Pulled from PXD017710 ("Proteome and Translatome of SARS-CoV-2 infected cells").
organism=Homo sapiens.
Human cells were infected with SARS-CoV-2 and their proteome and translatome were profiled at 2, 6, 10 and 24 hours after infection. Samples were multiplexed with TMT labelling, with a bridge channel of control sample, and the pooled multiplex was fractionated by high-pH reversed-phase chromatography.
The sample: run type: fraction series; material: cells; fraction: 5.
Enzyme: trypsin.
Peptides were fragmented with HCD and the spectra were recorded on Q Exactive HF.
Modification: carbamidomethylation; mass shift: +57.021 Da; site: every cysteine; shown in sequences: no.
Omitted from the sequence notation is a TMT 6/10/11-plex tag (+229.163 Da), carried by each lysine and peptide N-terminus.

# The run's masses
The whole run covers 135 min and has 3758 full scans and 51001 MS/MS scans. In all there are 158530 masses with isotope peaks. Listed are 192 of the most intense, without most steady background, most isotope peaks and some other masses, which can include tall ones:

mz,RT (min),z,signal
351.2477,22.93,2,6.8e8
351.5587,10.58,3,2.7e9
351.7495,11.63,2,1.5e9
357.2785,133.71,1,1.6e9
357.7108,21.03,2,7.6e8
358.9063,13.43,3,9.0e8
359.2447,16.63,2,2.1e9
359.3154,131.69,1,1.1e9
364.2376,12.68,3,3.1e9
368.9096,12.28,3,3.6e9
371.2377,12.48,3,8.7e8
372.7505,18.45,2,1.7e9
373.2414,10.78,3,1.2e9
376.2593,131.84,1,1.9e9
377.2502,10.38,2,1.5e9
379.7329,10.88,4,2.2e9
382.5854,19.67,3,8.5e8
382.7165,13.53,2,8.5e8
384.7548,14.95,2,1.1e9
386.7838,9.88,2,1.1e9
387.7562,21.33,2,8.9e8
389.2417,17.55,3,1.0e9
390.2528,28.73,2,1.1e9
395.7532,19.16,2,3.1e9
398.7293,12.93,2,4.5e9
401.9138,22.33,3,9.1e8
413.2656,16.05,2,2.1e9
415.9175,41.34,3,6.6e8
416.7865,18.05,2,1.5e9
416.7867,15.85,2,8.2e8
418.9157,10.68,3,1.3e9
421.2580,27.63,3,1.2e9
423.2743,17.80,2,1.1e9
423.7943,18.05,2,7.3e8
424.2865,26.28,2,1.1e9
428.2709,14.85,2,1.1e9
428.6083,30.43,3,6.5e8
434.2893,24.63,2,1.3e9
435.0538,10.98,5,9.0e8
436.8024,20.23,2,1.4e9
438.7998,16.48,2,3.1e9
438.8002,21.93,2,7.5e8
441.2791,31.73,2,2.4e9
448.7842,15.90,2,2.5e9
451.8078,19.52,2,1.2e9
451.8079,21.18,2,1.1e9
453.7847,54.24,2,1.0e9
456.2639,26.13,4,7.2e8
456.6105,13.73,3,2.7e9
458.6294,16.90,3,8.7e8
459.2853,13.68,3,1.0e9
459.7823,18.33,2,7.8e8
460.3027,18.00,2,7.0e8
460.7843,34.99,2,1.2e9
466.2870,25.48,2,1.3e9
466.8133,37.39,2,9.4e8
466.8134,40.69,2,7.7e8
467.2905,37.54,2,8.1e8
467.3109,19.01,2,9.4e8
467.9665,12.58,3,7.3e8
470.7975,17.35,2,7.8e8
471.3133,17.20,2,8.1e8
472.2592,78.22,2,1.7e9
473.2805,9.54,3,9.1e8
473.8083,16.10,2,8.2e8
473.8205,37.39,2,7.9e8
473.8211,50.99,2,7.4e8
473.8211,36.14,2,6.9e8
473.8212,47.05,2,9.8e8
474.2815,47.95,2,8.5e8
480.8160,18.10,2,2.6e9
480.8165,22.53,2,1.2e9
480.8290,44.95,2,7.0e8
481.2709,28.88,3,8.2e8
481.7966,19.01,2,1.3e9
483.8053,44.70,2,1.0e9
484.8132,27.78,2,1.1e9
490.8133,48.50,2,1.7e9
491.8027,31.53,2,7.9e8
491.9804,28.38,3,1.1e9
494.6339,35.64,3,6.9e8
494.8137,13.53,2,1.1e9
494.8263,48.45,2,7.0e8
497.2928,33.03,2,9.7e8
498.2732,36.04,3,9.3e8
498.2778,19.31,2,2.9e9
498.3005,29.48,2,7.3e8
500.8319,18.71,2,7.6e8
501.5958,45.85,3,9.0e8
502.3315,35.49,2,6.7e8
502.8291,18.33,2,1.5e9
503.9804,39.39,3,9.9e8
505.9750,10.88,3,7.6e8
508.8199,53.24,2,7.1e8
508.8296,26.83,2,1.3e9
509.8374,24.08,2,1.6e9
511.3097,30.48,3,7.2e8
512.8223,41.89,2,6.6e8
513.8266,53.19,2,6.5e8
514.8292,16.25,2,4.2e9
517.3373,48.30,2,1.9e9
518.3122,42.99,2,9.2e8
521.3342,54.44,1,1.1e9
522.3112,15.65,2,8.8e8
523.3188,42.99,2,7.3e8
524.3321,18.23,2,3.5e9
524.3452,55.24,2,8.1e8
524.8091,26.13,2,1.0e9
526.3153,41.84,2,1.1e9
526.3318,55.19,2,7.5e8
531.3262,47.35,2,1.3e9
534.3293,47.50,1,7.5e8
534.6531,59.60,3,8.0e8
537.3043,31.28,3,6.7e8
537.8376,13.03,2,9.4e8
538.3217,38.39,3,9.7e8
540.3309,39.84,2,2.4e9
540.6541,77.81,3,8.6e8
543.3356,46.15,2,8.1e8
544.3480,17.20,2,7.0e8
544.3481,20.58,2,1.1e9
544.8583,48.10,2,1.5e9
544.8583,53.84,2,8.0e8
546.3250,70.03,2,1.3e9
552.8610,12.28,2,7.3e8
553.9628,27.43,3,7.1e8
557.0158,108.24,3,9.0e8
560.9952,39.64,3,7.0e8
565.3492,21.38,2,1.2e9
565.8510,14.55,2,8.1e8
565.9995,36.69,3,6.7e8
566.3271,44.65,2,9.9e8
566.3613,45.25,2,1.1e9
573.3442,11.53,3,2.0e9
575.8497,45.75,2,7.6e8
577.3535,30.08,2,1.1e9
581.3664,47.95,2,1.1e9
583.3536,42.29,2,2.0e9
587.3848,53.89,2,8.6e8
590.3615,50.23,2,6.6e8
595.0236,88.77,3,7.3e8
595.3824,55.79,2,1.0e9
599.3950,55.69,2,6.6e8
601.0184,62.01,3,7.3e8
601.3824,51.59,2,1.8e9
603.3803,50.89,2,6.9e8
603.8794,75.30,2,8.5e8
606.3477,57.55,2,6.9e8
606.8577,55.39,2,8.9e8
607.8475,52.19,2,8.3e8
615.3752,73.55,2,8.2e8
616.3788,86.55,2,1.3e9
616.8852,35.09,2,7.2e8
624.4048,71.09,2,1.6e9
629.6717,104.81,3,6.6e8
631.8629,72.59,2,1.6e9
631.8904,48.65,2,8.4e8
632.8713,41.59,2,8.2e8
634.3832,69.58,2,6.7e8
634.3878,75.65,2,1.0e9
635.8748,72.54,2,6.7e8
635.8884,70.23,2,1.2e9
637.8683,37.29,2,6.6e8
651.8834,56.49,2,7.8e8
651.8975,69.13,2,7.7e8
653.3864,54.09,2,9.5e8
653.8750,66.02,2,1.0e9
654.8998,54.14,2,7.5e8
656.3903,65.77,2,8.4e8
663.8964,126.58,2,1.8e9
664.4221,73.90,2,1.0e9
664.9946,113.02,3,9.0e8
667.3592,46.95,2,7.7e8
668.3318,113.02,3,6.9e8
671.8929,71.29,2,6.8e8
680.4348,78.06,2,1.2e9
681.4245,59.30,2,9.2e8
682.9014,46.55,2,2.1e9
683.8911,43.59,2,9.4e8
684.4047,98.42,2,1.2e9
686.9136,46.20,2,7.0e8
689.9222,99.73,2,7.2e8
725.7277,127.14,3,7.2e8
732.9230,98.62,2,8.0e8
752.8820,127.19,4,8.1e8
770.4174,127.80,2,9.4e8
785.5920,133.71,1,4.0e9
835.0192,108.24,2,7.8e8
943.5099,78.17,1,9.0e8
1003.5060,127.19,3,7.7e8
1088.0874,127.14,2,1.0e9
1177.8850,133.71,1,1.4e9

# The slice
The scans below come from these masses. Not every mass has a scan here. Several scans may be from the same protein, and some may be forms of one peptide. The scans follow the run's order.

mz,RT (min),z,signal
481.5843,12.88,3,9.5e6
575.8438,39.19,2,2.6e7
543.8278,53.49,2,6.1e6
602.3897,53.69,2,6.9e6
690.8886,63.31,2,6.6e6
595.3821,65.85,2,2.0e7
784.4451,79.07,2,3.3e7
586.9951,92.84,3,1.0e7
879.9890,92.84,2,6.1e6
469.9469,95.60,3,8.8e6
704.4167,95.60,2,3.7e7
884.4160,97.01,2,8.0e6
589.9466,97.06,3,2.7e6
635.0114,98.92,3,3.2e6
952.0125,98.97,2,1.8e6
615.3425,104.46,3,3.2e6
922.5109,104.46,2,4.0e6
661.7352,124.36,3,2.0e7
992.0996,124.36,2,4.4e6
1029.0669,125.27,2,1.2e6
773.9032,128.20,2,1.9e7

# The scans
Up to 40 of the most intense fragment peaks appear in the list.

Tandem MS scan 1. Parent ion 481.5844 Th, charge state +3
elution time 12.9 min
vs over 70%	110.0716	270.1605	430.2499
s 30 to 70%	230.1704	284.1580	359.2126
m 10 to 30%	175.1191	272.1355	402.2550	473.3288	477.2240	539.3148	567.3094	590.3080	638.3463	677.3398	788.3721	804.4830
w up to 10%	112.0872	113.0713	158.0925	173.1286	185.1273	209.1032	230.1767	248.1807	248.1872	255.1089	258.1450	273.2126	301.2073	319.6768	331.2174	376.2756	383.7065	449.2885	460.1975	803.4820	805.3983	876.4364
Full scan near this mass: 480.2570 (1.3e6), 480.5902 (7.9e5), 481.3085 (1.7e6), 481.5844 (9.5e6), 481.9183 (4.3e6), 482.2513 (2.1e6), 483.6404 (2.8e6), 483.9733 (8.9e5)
Interpreted peaks:
175.1191 → y1
477.2240 → y4
590.3080 → y5
677.3398 → y6
805.3983 → y7
876.4364 → y8
359.2126 → b1
430.2499 → b2
567.3094 → b3
284.1580 → b3(2+)
638.3463 → b4
319.6768 → b4(2+)
383.7065 → b5(2+)
158.0925 → y1-NH3
272.1355 → y2-NH3
460.1975 → y4-NH3
788.3721 → y7-NH3
331.2174 → a1
402.2550 → a2
539.3148 → a3
209.1032 → int(AH)
258.1450 → int(SIG)
110.0716 → Imm-H
112.0872 → Imm-R-NH3
230.1704 → whole tag
Ranking: {"EAHAQSIGMNR": 0.99}
Source protein: DNA replication licensing factor MCM3 (MCM3, P25205)

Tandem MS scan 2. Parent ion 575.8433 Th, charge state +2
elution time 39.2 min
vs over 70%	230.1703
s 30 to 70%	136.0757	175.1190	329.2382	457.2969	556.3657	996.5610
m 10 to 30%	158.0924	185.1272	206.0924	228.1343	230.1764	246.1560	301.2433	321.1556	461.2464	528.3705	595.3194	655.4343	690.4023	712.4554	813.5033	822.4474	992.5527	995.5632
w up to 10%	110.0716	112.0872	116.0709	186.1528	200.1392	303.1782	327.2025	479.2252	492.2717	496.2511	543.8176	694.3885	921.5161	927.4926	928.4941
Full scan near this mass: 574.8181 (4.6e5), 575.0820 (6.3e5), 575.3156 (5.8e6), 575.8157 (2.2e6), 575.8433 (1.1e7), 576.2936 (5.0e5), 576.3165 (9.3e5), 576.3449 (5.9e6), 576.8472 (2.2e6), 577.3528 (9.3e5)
Interpreted peaks:
175.1190 → y1
496.2511 → y4
595.3194 → y5
694.3885 → y6
822.4474 → y7
329.2382 → b1
457.2969 → b2
556.3657 → b3
655.4343 → b4
712.4554 → b5
813.5033 → b6
158.0924 → y1-NH3
321.1556 → y2-NH3
479.2252 → y4-NH3
301.2433 → a1
528.3705 → a3
200.1392 → int(QV-CO)
228.1343 → int(QV)
327.2025 → int(QVV)
112.0872 → Imm-R-NH3
136.0757 → Imm-Y
230.1703 → whole tag
Ranking: {"VQVVGTYR": 0.99}
Source protein: DNA replication licensing factor MCM3 (MCM3, P25205)

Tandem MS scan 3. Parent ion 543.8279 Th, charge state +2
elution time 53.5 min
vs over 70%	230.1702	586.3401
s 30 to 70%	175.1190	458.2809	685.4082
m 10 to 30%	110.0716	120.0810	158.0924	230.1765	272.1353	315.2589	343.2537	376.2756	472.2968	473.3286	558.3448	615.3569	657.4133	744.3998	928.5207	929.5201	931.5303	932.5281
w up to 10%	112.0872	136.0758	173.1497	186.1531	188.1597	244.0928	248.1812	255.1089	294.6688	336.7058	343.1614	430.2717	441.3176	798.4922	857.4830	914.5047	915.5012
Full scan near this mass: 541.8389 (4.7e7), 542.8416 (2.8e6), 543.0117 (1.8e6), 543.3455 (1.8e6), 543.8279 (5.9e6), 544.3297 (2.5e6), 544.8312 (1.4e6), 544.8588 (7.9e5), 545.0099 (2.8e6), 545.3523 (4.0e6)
Interpreted peaks:
175.1190 → y1
615.3569 → y5
744.3998 → y6
343.2537 → b1
472.2968 → b2
586.3401 → b3
685.4082 → b4
798.4922 → b5
158.0924 → y1-NH3
272.1353 → y2-NH3
315.2589 → a1
558.3448 → a3
657.4133 → a4
244.0928 → int(EN)
343.1614 → int(ENV)
112.0872 → Imm-R-NH3
230.1702 → whole tag
Ranking: {"LENVLNR": 0.99}
Source protein: Exocyst complex component 2 (EXOC2, Q96KP1)

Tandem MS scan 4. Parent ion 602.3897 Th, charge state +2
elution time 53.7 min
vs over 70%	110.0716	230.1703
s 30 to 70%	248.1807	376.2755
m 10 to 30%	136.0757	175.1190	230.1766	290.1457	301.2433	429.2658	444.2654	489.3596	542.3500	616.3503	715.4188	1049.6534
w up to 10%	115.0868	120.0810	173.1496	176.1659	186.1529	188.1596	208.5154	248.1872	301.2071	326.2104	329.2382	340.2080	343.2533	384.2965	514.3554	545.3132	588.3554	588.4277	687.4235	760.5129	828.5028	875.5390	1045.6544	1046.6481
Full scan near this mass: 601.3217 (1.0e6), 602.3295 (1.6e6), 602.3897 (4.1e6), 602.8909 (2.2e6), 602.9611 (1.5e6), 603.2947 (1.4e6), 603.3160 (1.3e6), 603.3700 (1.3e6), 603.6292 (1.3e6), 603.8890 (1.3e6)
Interpreted peaks:
376.2755 → y1
489.3596 → y2
588.4277 → y3
760.5129 → y5
875.5390 → y6
329.2382 → b1
444.2654 → b2
545.3132 → b3
616.3503 → b4
715.4188 → b5
828.5028 → b6
429.2658 → y6-H2O(2+)
301.2433 → a1
588.3554 → a4
687.4235 → a5
230.1703 → whole tag
Ranking: {"VDTAVIK": 0.99}
Source protein: Eukaryotic translation initiation factor 4 gamma 3 (EIF4G3, O43432)

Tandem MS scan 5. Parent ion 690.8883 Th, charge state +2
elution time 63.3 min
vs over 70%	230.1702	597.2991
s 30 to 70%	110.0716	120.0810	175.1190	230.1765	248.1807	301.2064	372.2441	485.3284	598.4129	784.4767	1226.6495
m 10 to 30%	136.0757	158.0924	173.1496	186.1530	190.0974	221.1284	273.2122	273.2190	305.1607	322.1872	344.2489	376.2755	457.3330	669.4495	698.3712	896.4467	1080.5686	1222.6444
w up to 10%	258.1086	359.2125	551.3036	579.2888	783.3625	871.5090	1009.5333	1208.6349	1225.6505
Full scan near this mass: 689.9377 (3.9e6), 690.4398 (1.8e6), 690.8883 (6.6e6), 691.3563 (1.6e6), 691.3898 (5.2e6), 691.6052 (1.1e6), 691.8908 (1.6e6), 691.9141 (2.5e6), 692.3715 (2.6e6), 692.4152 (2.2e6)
Interpreted peaks:
175.1190 → y1
322.1872 → y2
597.2991 → y5
783.3625 → y7
896.4467 → y8
1009.5333 → y9
1080.5686 → y10
301.2064 → b1
372.2441 → b2
485.3284 → b3
598.4129 → b4
669.4495 → b5
784.4767 → b6
871.5090 → b7
158.0924 → y1-NH3
305.1607 → y2-NH3
579.2888 → y5-H2O
273.2122 → a1
344.2489 → a2
457.3330 → a3
120.0810 → Imm-F
230.1702 → whole tag
Ranking: {"AAIIADSSTFR": 0.99}
Source protein: Eukaryotic translation initiation factor 4 gamma 3 (EIF4G3, O43432)

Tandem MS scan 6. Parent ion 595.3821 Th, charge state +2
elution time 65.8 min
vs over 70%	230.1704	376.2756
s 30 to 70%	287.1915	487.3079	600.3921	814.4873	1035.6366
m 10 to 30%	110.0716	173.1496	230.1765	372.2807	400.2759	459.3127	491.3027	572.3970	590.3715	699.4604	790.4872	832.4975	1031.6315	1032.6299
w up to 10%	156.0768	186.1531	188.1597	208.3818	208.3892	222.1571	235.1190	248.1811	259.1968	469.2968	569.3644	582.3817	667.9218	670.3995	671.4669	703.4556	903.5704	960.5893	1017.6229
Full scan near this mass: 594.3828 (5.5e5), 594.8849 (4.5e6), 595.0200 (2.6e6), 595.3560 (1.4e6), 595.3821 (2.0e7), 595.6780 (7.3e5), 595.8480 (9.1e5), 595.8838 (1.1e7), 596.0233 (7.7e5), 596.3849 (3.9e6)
Interpreted peaks:
376.2756 → y1
491.3027 → y2
590.3715 → y3
703.4556 → y4
790.4872 → y5
903.5704 → y6
287.1915 → b1
400.2759 → b2
487.3079 → b3
600.3921 → b4
699.4604 → b5
814.4873 → b6
469.2968 → b3-H2O
582.3817 → b4-H2O
259.1968 → a1
372.2807 → a2
459.3127 → a3
572.3970 → a4
671.4669 → a5
230.1704 → whole tag
Ranking: {"GLSLVDK": 0.99}
Source protein: Ribonucleoside-diphosphate reductase subunit M2 (RRM2, P31350)

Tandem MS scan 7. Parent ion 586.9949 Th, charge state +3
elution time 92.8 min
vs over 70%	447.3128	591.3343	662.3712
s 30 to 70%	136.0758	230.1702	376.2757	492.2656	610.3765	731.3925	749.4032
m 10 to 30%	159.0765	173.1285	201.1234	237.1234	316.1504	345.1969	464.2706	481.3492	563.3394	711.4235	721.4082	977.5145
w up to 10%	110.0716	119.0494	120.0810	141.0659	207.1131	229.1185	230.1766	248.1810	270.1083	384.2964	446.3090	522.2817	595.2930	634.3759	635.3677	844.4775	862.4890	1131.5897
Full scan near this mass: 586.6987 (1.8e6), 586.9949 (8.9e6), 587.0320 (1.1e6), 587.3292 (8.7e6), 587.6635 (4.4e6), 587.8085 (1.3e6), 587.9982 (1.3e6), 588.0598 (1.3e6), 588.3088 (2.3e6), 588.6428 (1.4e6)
Interpreted peaks:
376.2757 → y1
447.3128 → y2
610.3765 → y3
711.4235 → y4
345.1969 → b1
492.2656 → b2
591.3343 → b3
662.3712 → b4
749.4032 → b5
862.4890 → b6
977.5145 → b7
731.3925 → b5-H2O
844.4775 → b6-H2O
1131.5897 → b9-H2O
464.2706 → a2
563.3394 → a3
634.3759 → a4
721.4082 → a5
141.0659 → int(AS-H2O)
159.0765 → int(AS)
173.1285 → int(SI-CO)
201.1234 → int(SI)
229.1185 → int(ID)
316.1504 → int(SID)
120.0810 → Imm-F
136.0758 → Imm-Y
230.1702 → whole tag
Ranking: {"DFVASIDATYAK": 0.99}
Source protein: DNA replication licensing factor MCM3 (MCM3, P25205)

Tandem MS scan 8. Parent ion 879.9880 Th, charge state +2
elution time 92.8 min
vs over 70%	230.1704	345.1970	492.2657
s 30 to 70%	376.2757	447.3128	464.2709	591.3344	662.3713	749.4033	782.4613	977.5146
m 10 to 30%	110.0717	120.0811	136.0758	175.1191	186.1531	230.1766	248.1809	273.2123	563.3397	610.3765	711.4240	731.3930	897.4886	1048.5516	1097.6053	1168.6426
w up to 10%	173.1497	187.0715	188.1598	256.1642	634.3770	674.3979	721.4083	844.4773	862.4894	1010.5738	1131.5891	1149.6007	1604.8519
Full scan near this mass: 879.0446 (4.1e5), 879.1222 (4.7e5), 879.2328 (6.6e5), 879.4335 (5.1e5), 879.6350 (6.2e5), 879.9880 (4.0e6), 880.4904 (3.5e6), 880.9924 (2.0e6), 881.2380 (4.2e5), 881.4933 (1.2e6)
The same neutral mass as scan 7, at another charge and at about the same time. The peaks in common include scan 7's b4, b5, b6, b7, y1, y2, y3 and y4.
Interpreted peaks:
376.2757 → y1
447.3128 → y2
610.3765 → y3
711.4240 → y4
782.4613 → y5
897.4886 → y6
1010.5738 → y7
1097.6053 → y8
1168.6426 → y9
345.1970 → b1
492.2657 → b2
591.3344 → b3
662.3713 → b4
749.4033 → b5
862.4894 → b6
977.5146 → b7
1048.5516 → b8
1149.6007 → b9
731.3930 → b5-H2O
844.4773 → b6-H2O
1131.5891 → b9-H2O
464.2709 → a2
563.3397 → a3
634.3770 → a4
721.4083 → a5
187.0715 → int(DA)
120.0811 → Imm-F
136.0758 → Imm-Y
230.1704 → whole tag
Ranking: {"DFVASIDATYAK": 0.99}
Source protein: DNA replication licensing factor MCM3 (MCM3, P25205)

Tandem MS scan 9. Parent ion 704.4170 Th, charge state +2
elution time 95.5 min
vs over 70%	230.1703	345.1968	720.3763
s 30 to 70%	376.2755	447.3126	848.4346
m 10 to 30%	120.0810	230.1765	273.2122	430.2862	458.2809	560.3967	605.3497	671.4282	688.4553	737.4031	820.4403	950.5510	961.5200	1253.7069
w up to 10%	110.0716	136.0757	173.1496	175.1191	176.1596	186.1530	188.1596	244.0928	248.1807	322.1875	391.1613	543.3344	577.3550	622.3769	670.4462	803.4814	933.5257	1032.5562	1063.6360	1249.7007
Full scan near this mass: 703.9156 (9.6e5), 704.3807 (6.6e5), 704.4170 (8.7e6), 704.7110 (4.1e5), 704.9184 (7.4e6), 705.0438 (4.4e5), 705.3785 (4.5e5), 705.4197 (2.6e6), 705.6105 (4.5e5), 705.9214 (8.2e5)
Interpreted peaks:
376.2755 → y1
447.3126 → y2
560.3967 → y3
688.4553 → y4
803.4814 → y5
950.5510 → y6
1063.6360 → y7
345.1968 → b1
458.2809 → b2
605.3497 → b3
720.3763 → b4
848.4346 → b5
961.5200 → b6
1032.5562 → b7
670.4462 → y4-H2O
671.4282 → y4-NH3
933.5257 → y6-NH3
430.2862 → a2
577.3550 → a3
820.4403 → a5
244.0928 → int(DQ)
391.1613 → int(FDQ)
120.0810 → Imm-F
230.1703 → whole tag
Ranking: {"DIFDQLAK": 0.99}
Source protein: DNA replication licensing factor MCM3 (MCM3, P25205)

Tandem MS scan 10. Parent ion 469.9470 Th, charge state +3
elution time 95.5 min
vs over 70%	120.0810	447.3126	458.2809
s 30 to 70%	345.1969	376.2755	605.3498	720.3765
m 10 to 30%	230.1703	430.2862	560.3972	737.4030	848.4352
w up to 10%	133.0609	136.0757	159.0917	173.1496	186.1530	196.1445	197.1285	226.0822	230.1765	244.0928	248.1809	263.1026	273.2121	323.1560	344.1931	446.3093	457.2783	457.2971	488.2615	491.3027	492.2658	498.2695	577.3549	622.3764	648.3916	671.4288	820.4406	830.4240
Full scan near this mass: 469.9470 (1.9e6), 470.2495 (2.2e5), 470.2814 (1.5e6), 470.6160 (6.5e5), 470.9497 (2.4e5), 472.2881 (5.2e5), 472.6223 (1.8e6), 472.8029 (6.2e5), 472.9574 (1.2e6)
Same neutral mass as scan 9, in a different charge state and at about the same time. The peaks in common include scan 9's b1, b2, b3, b4, b5, y1, y2 and y3.
Interpreted peaks:
376.2755 → y1
447.3126 → y2
560.3972 → y3
345.1969 → b1
458.2809 → b2
605.3498 → b3
720.3765 → b4
848.4352 → b5
671.4288 → y4-NH3
830.4240 → b5-H2O
430.2862 → a2
577.3549 → a3
820.4406 → a5
244.0928 → int(DQ)
263.1026 → int(FD)
120.0810 → Imm-F
230.1703 → whole tag
Ranking: {"DIFDQLAK": 0.99}
Source protein: DNA replication licensing factor MCM3 (MCM3, P25205)

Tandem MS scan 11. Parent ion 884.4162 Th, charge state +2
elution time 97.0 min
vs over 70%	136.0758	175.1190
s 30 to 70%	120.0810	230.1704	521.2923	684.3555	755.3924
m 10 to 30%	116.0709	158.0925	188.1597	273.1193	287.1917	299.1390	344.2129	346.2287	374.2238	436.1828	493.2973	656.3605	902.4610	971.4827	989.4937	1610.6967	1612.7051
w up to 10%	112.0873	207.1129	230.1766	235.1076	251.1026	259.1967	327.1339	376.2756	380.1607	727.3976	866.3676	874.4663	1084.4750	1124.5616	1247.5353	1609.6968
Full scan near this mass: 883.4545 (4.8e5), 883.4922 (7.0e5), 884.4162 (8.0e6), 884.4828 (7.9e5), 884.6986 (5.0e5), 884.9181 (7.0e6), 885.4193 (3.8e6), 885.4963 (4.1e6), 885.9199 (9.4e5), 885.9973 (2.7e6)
Interpreted peaks:
175.1190 → y1
866.3676 → y6
1084.4750 → y8
1247.5353 → y9
287.1917 → b1
374.2238 → b2
521.2923 → b3
684.3555 → b4
755.3924 → b5
902.4610 → b6
989.4937 → b7
158.0925 → y1-NH3
273.1193 → y2-NH3
436.1828 → y3-NH3
971.4827 → b7-H2O
259.1967 → a1
346.2287 → a2
493.2973 → a3
656.3605 → a4
727.3976 → a5
874.4663 → a6
207.1129 → int(SF-CO)
235.1076 → int(SF)
251.1026 → int(SY)
299.1390 → int(YY-CO)
327.1339 → int(YY)
112.0873 → Imm-R-NH3
120.0810 → Imm-F
136.0758 → Imm-Y
230.1704 → whole tag
Ranking: {"GSFYAFSYYYDR": 0.99}
Source protein: Nucleoside diphosphate phosphatase ENTPD5 (ENTPD5, O75356)

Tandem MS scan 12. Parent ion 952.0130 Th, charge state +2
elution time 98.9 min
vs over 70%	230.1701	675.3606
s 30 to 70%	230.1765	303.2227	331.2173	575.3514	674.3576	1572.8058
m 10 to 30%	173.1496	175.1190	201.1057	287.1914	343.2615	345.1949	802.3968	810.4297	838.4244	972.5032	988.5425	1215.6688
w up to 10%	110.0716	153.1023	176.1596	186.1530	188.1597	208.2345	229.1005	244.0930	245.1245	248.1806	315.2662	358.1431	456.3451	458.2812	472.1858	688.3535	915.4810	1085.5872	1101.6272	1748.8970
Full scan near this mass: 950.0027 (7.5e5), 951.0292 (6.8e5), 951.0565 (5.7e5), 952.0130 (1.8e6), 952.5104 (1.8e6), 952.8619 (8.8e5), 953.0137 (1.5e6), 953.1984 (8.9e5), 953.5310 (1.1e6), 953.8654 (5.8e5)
Interpreted peaks:
175.1190 → y1
575.3514 → y5
988.5425 → y9
1101.6272 → y10
1215.6688 → y11
1572.8058 → y14
331.2173 → b1
688.3535 → b4
802.3968 → b5
915.4810 → b6
972.5032 → b7
1085.5872 → b8
245.1245 → y2-NH3
303.2227 → a1
358.1431 → int(PME)
472.1858 → int(PMEN)
230.1701 → whole tag
Ranking: {"TPMENIGLQDSLLSR": 0.99}
Source protein: DNA replication licensing factor MCM3 (MCM3, P25205)

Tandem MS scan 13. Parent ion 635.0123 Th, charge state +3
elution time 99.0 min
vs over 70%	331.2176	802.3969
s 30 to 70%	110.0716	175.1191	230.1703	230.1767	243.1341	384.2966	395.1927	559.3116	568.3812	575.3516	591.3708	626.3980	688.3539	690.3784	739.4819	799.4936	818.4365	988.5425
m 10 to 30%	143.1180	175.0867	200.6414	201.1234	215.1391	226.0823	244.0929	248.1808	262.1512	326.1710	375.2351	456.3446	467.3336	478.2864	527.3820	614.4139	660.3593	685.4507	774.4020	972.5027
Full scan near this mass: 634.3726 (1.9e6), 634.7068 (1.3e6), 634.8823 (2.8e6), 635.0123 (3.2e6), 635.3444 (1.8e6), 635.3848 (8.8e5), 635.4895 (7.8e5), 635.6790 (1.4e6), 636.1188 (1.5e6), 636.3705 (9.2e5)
The same neutral mass as scan 12, at another charge and at about the same time. The peaks in common include that scan's b1, b4, b5, b7, y1, y5 and y9.
Interpreted peaks:
175.1191 → y1
262.1512 → y2
375.2351 → y3
575.3516 → y5
690.3784 → y6
818.4365 → y7
988.5425 → y9
331.2176 → b1
559.3116 → b3
688.3539 → b4
802.3969 → b5
972.5027 → b7
660.3593 → a4
774.4020 → a5
201.1234 → int(SL)
226.0823 → int(EN-H2O)
244.0929 → int(EN)
230.1703 → whole tag
Ranking: {"TPMENIGLQDSLLSR": 0.99}
Source protein: DNA replication licensing factor MCM3 (MCM3, P25205)

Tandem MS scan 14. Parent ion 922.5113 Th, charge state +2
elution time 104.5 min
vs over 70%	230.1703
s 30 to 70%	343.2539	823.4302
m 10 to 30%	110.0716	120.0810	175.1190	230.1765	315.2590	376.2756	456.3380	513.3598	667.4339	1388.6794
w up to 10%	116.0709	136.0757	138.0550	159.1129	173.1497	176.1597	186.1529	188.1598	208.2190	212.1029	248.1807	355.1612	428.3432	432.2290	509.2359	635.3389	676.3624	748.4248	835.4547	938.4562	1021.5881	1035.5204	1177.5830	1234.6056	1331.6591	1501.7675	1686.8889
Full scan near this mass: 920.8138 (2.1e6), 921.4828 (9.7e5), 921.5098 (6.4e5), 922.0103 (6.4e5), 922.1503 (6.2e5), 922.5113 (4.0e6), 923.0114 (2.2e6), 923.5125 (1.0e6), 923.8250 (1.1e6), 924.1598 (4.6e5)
Interpreted peaks:
175.1190 → y1
676.3624 → y6
823.4302 → y7
938.4562 → y8
1177.5830 → y11
1234.6056 → y12
1331.6591 → y13
1388.6794 → y14
1501.7675 → y15
343.2539 → b1
456.3380 → b2
513.3598 → b3
667.4339 → b5
1021.5881 → b9
315.2590 → a1
428.3432 → a2
212.1029 → int(GPG)
355.1612 → int(PAAD)
509.2359 → int(PGPAAD)
120.0810 → Imm-F
230.1703 → whole tag
Ranking: {"LLGPGPAADFSVSVER": 0.99}
Source protein: Alpha-N-acetylglucosaminidase (NAGLU, P54802)

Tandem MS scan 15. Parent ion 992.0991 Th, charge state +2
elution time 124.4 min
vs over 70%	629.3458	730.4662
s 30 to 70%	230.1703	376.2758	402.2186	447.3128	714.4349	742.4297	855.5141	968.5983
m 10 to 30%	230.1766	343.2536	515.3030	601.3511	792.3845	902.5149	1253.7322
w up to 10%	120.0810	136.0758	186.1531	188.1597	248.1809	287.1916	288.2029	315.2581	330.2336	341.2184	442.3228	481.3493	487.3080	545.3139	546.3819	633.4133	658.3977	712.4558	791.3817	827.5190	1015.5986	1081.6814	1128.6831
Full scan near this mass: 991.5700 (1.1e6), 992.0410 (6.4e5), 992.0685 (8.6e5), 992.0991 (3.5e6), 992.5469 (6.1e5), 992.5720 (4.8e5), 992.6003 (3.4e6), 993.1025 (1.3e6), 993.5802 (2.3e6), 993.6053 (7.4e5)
Interpreted peaks:
376.2758 → y1
447.3128 → y2
546.3819 → y3
633.4133 → y4
730.4662 → y5
902.5149 → y7
1015.5986 → y8
1128.6831 → y9
287.1916 → b1
402.2186 → b2
515.3030 → b3
629.3458 → b4
742.4297 → b5
855.5141 → b6
968.5983 → b7
1081.6814 → b8
1253.7322 → b10
712.4558 → y5-H2O
487.3080 → a3
601.3511 → a4
714.4349 → a5
827.5190 → a6
341.2184 → int(INI)
230.1703 → whole tag
Ranking: {"GDINILLIGDPSVAK": 0.99}
Source protein: DNA replication licensing factor MCM3 (MCM3, P25205)

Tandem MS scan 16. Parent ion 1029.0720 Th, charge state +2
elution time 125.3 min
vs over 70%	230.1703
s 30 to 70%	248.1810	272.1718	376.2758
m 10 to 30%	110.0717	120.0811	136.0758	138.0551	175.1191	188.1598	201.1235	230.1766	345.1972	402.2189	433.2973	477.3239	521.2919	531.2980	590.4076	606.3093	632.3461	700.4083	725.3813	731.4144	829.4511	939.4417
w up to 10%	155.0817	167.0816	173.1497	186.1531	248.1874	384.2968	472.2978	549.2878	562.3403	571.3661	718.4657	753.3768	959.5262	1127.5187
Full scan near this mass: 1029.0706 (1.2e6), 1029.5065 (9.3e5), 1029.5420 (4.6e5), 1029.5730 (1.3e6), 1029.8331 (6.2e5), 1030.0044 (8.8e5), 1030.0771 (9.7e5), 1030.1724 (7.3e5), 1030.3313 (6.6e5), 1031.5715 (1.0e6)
Interpreted peaks:
376.2758 → y1
477.3239 → y2
590.4076 → y3
718.4657 → y4
345.1972 → b1
402.2189 → b2
549.2878 → b3
606.3093 → b4
753.3768 → b5
939.4417 → b7
1127.5187 → b9
521.2919 → a3
725.3813 → a5
120.0811 → Imm-F
230.1703 → whole tag
Ranking: {"DGFGFADSTVLQLTK": 0.99}
Source protein: Nucleoside diphosphate phosphatase ENTPD5 (ENTPD5, O75356)

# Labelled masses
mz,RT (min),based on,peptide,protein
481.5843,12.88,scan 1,EAHAQSIGMNR,MCM3
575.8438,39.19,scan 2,VQVVGTYR,MCM3
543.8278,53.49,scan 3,LENVLNR,EXOC2
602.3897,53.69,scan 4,VDTAVIK,EIF4G3
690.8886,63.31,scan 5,AAIIADSSTFR,EIF4G3
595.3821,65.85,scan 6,GLSLVDK,RRM2
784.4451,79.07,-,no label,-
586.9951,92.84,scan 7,DFVASIDATYAK,MCM3
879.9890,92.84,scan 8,DFVASIDATYAK,MCM3
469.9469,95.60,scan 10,DIFDQLAK,MCM3
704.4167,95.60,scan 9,DIFDQLAK,MCM3
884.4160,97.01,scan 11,GSFYAFSYYYDR,ENTPD5
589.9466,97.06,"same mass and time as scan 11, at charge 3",GSFYAFSYYYDR,ENTPD5
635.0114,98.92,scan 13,TPMENIGLQDSLLSR,MCM3
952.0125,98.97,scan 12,TPMENIGLQDSLLSR,MCM3
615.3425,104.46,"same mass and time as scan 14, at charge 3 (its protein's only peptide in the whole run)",LLGPGPAADFSVSVER,NAGLU (rests on one peptide)
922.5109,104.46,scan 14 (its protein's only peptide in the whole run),LLGPGPAADFSVSVER,NAGLU (rests on one peptide)
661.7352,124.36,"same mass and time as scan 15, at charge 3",GDINILLIGDPSVAK,MCM3
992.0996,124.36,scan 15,GDINILLIGDPSVAK,MCM3
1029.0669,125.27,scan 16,DGFGFADSTVLQLTK,ENTPD5
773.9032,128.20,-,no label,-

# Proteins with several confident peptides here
- Scans 1, 2, 7, 8, 9, 10, 12, 13 and 15: 6 peptides of DNA replication licensing factor MCM3 (MCM3, P25205). These scans cover residues 82-93, 235-242, 294-301, 337-351, 464-478 and 757-767 of its 808 residues.
- Scans 4 and 5: 2 peptides of Eukaryotic translation initiation factor 4 gamma 3 (EIF4G3, O43432). These scans cover residues 1473-1490 of its 1585 residues.
- Scans 11 and 16: 2 peptides of Nucleoside diphosphate phosphatase ENTPD5 (ENTPD5, O75356). These scans cover residues 324-335 and 389-403 of its 428 residues.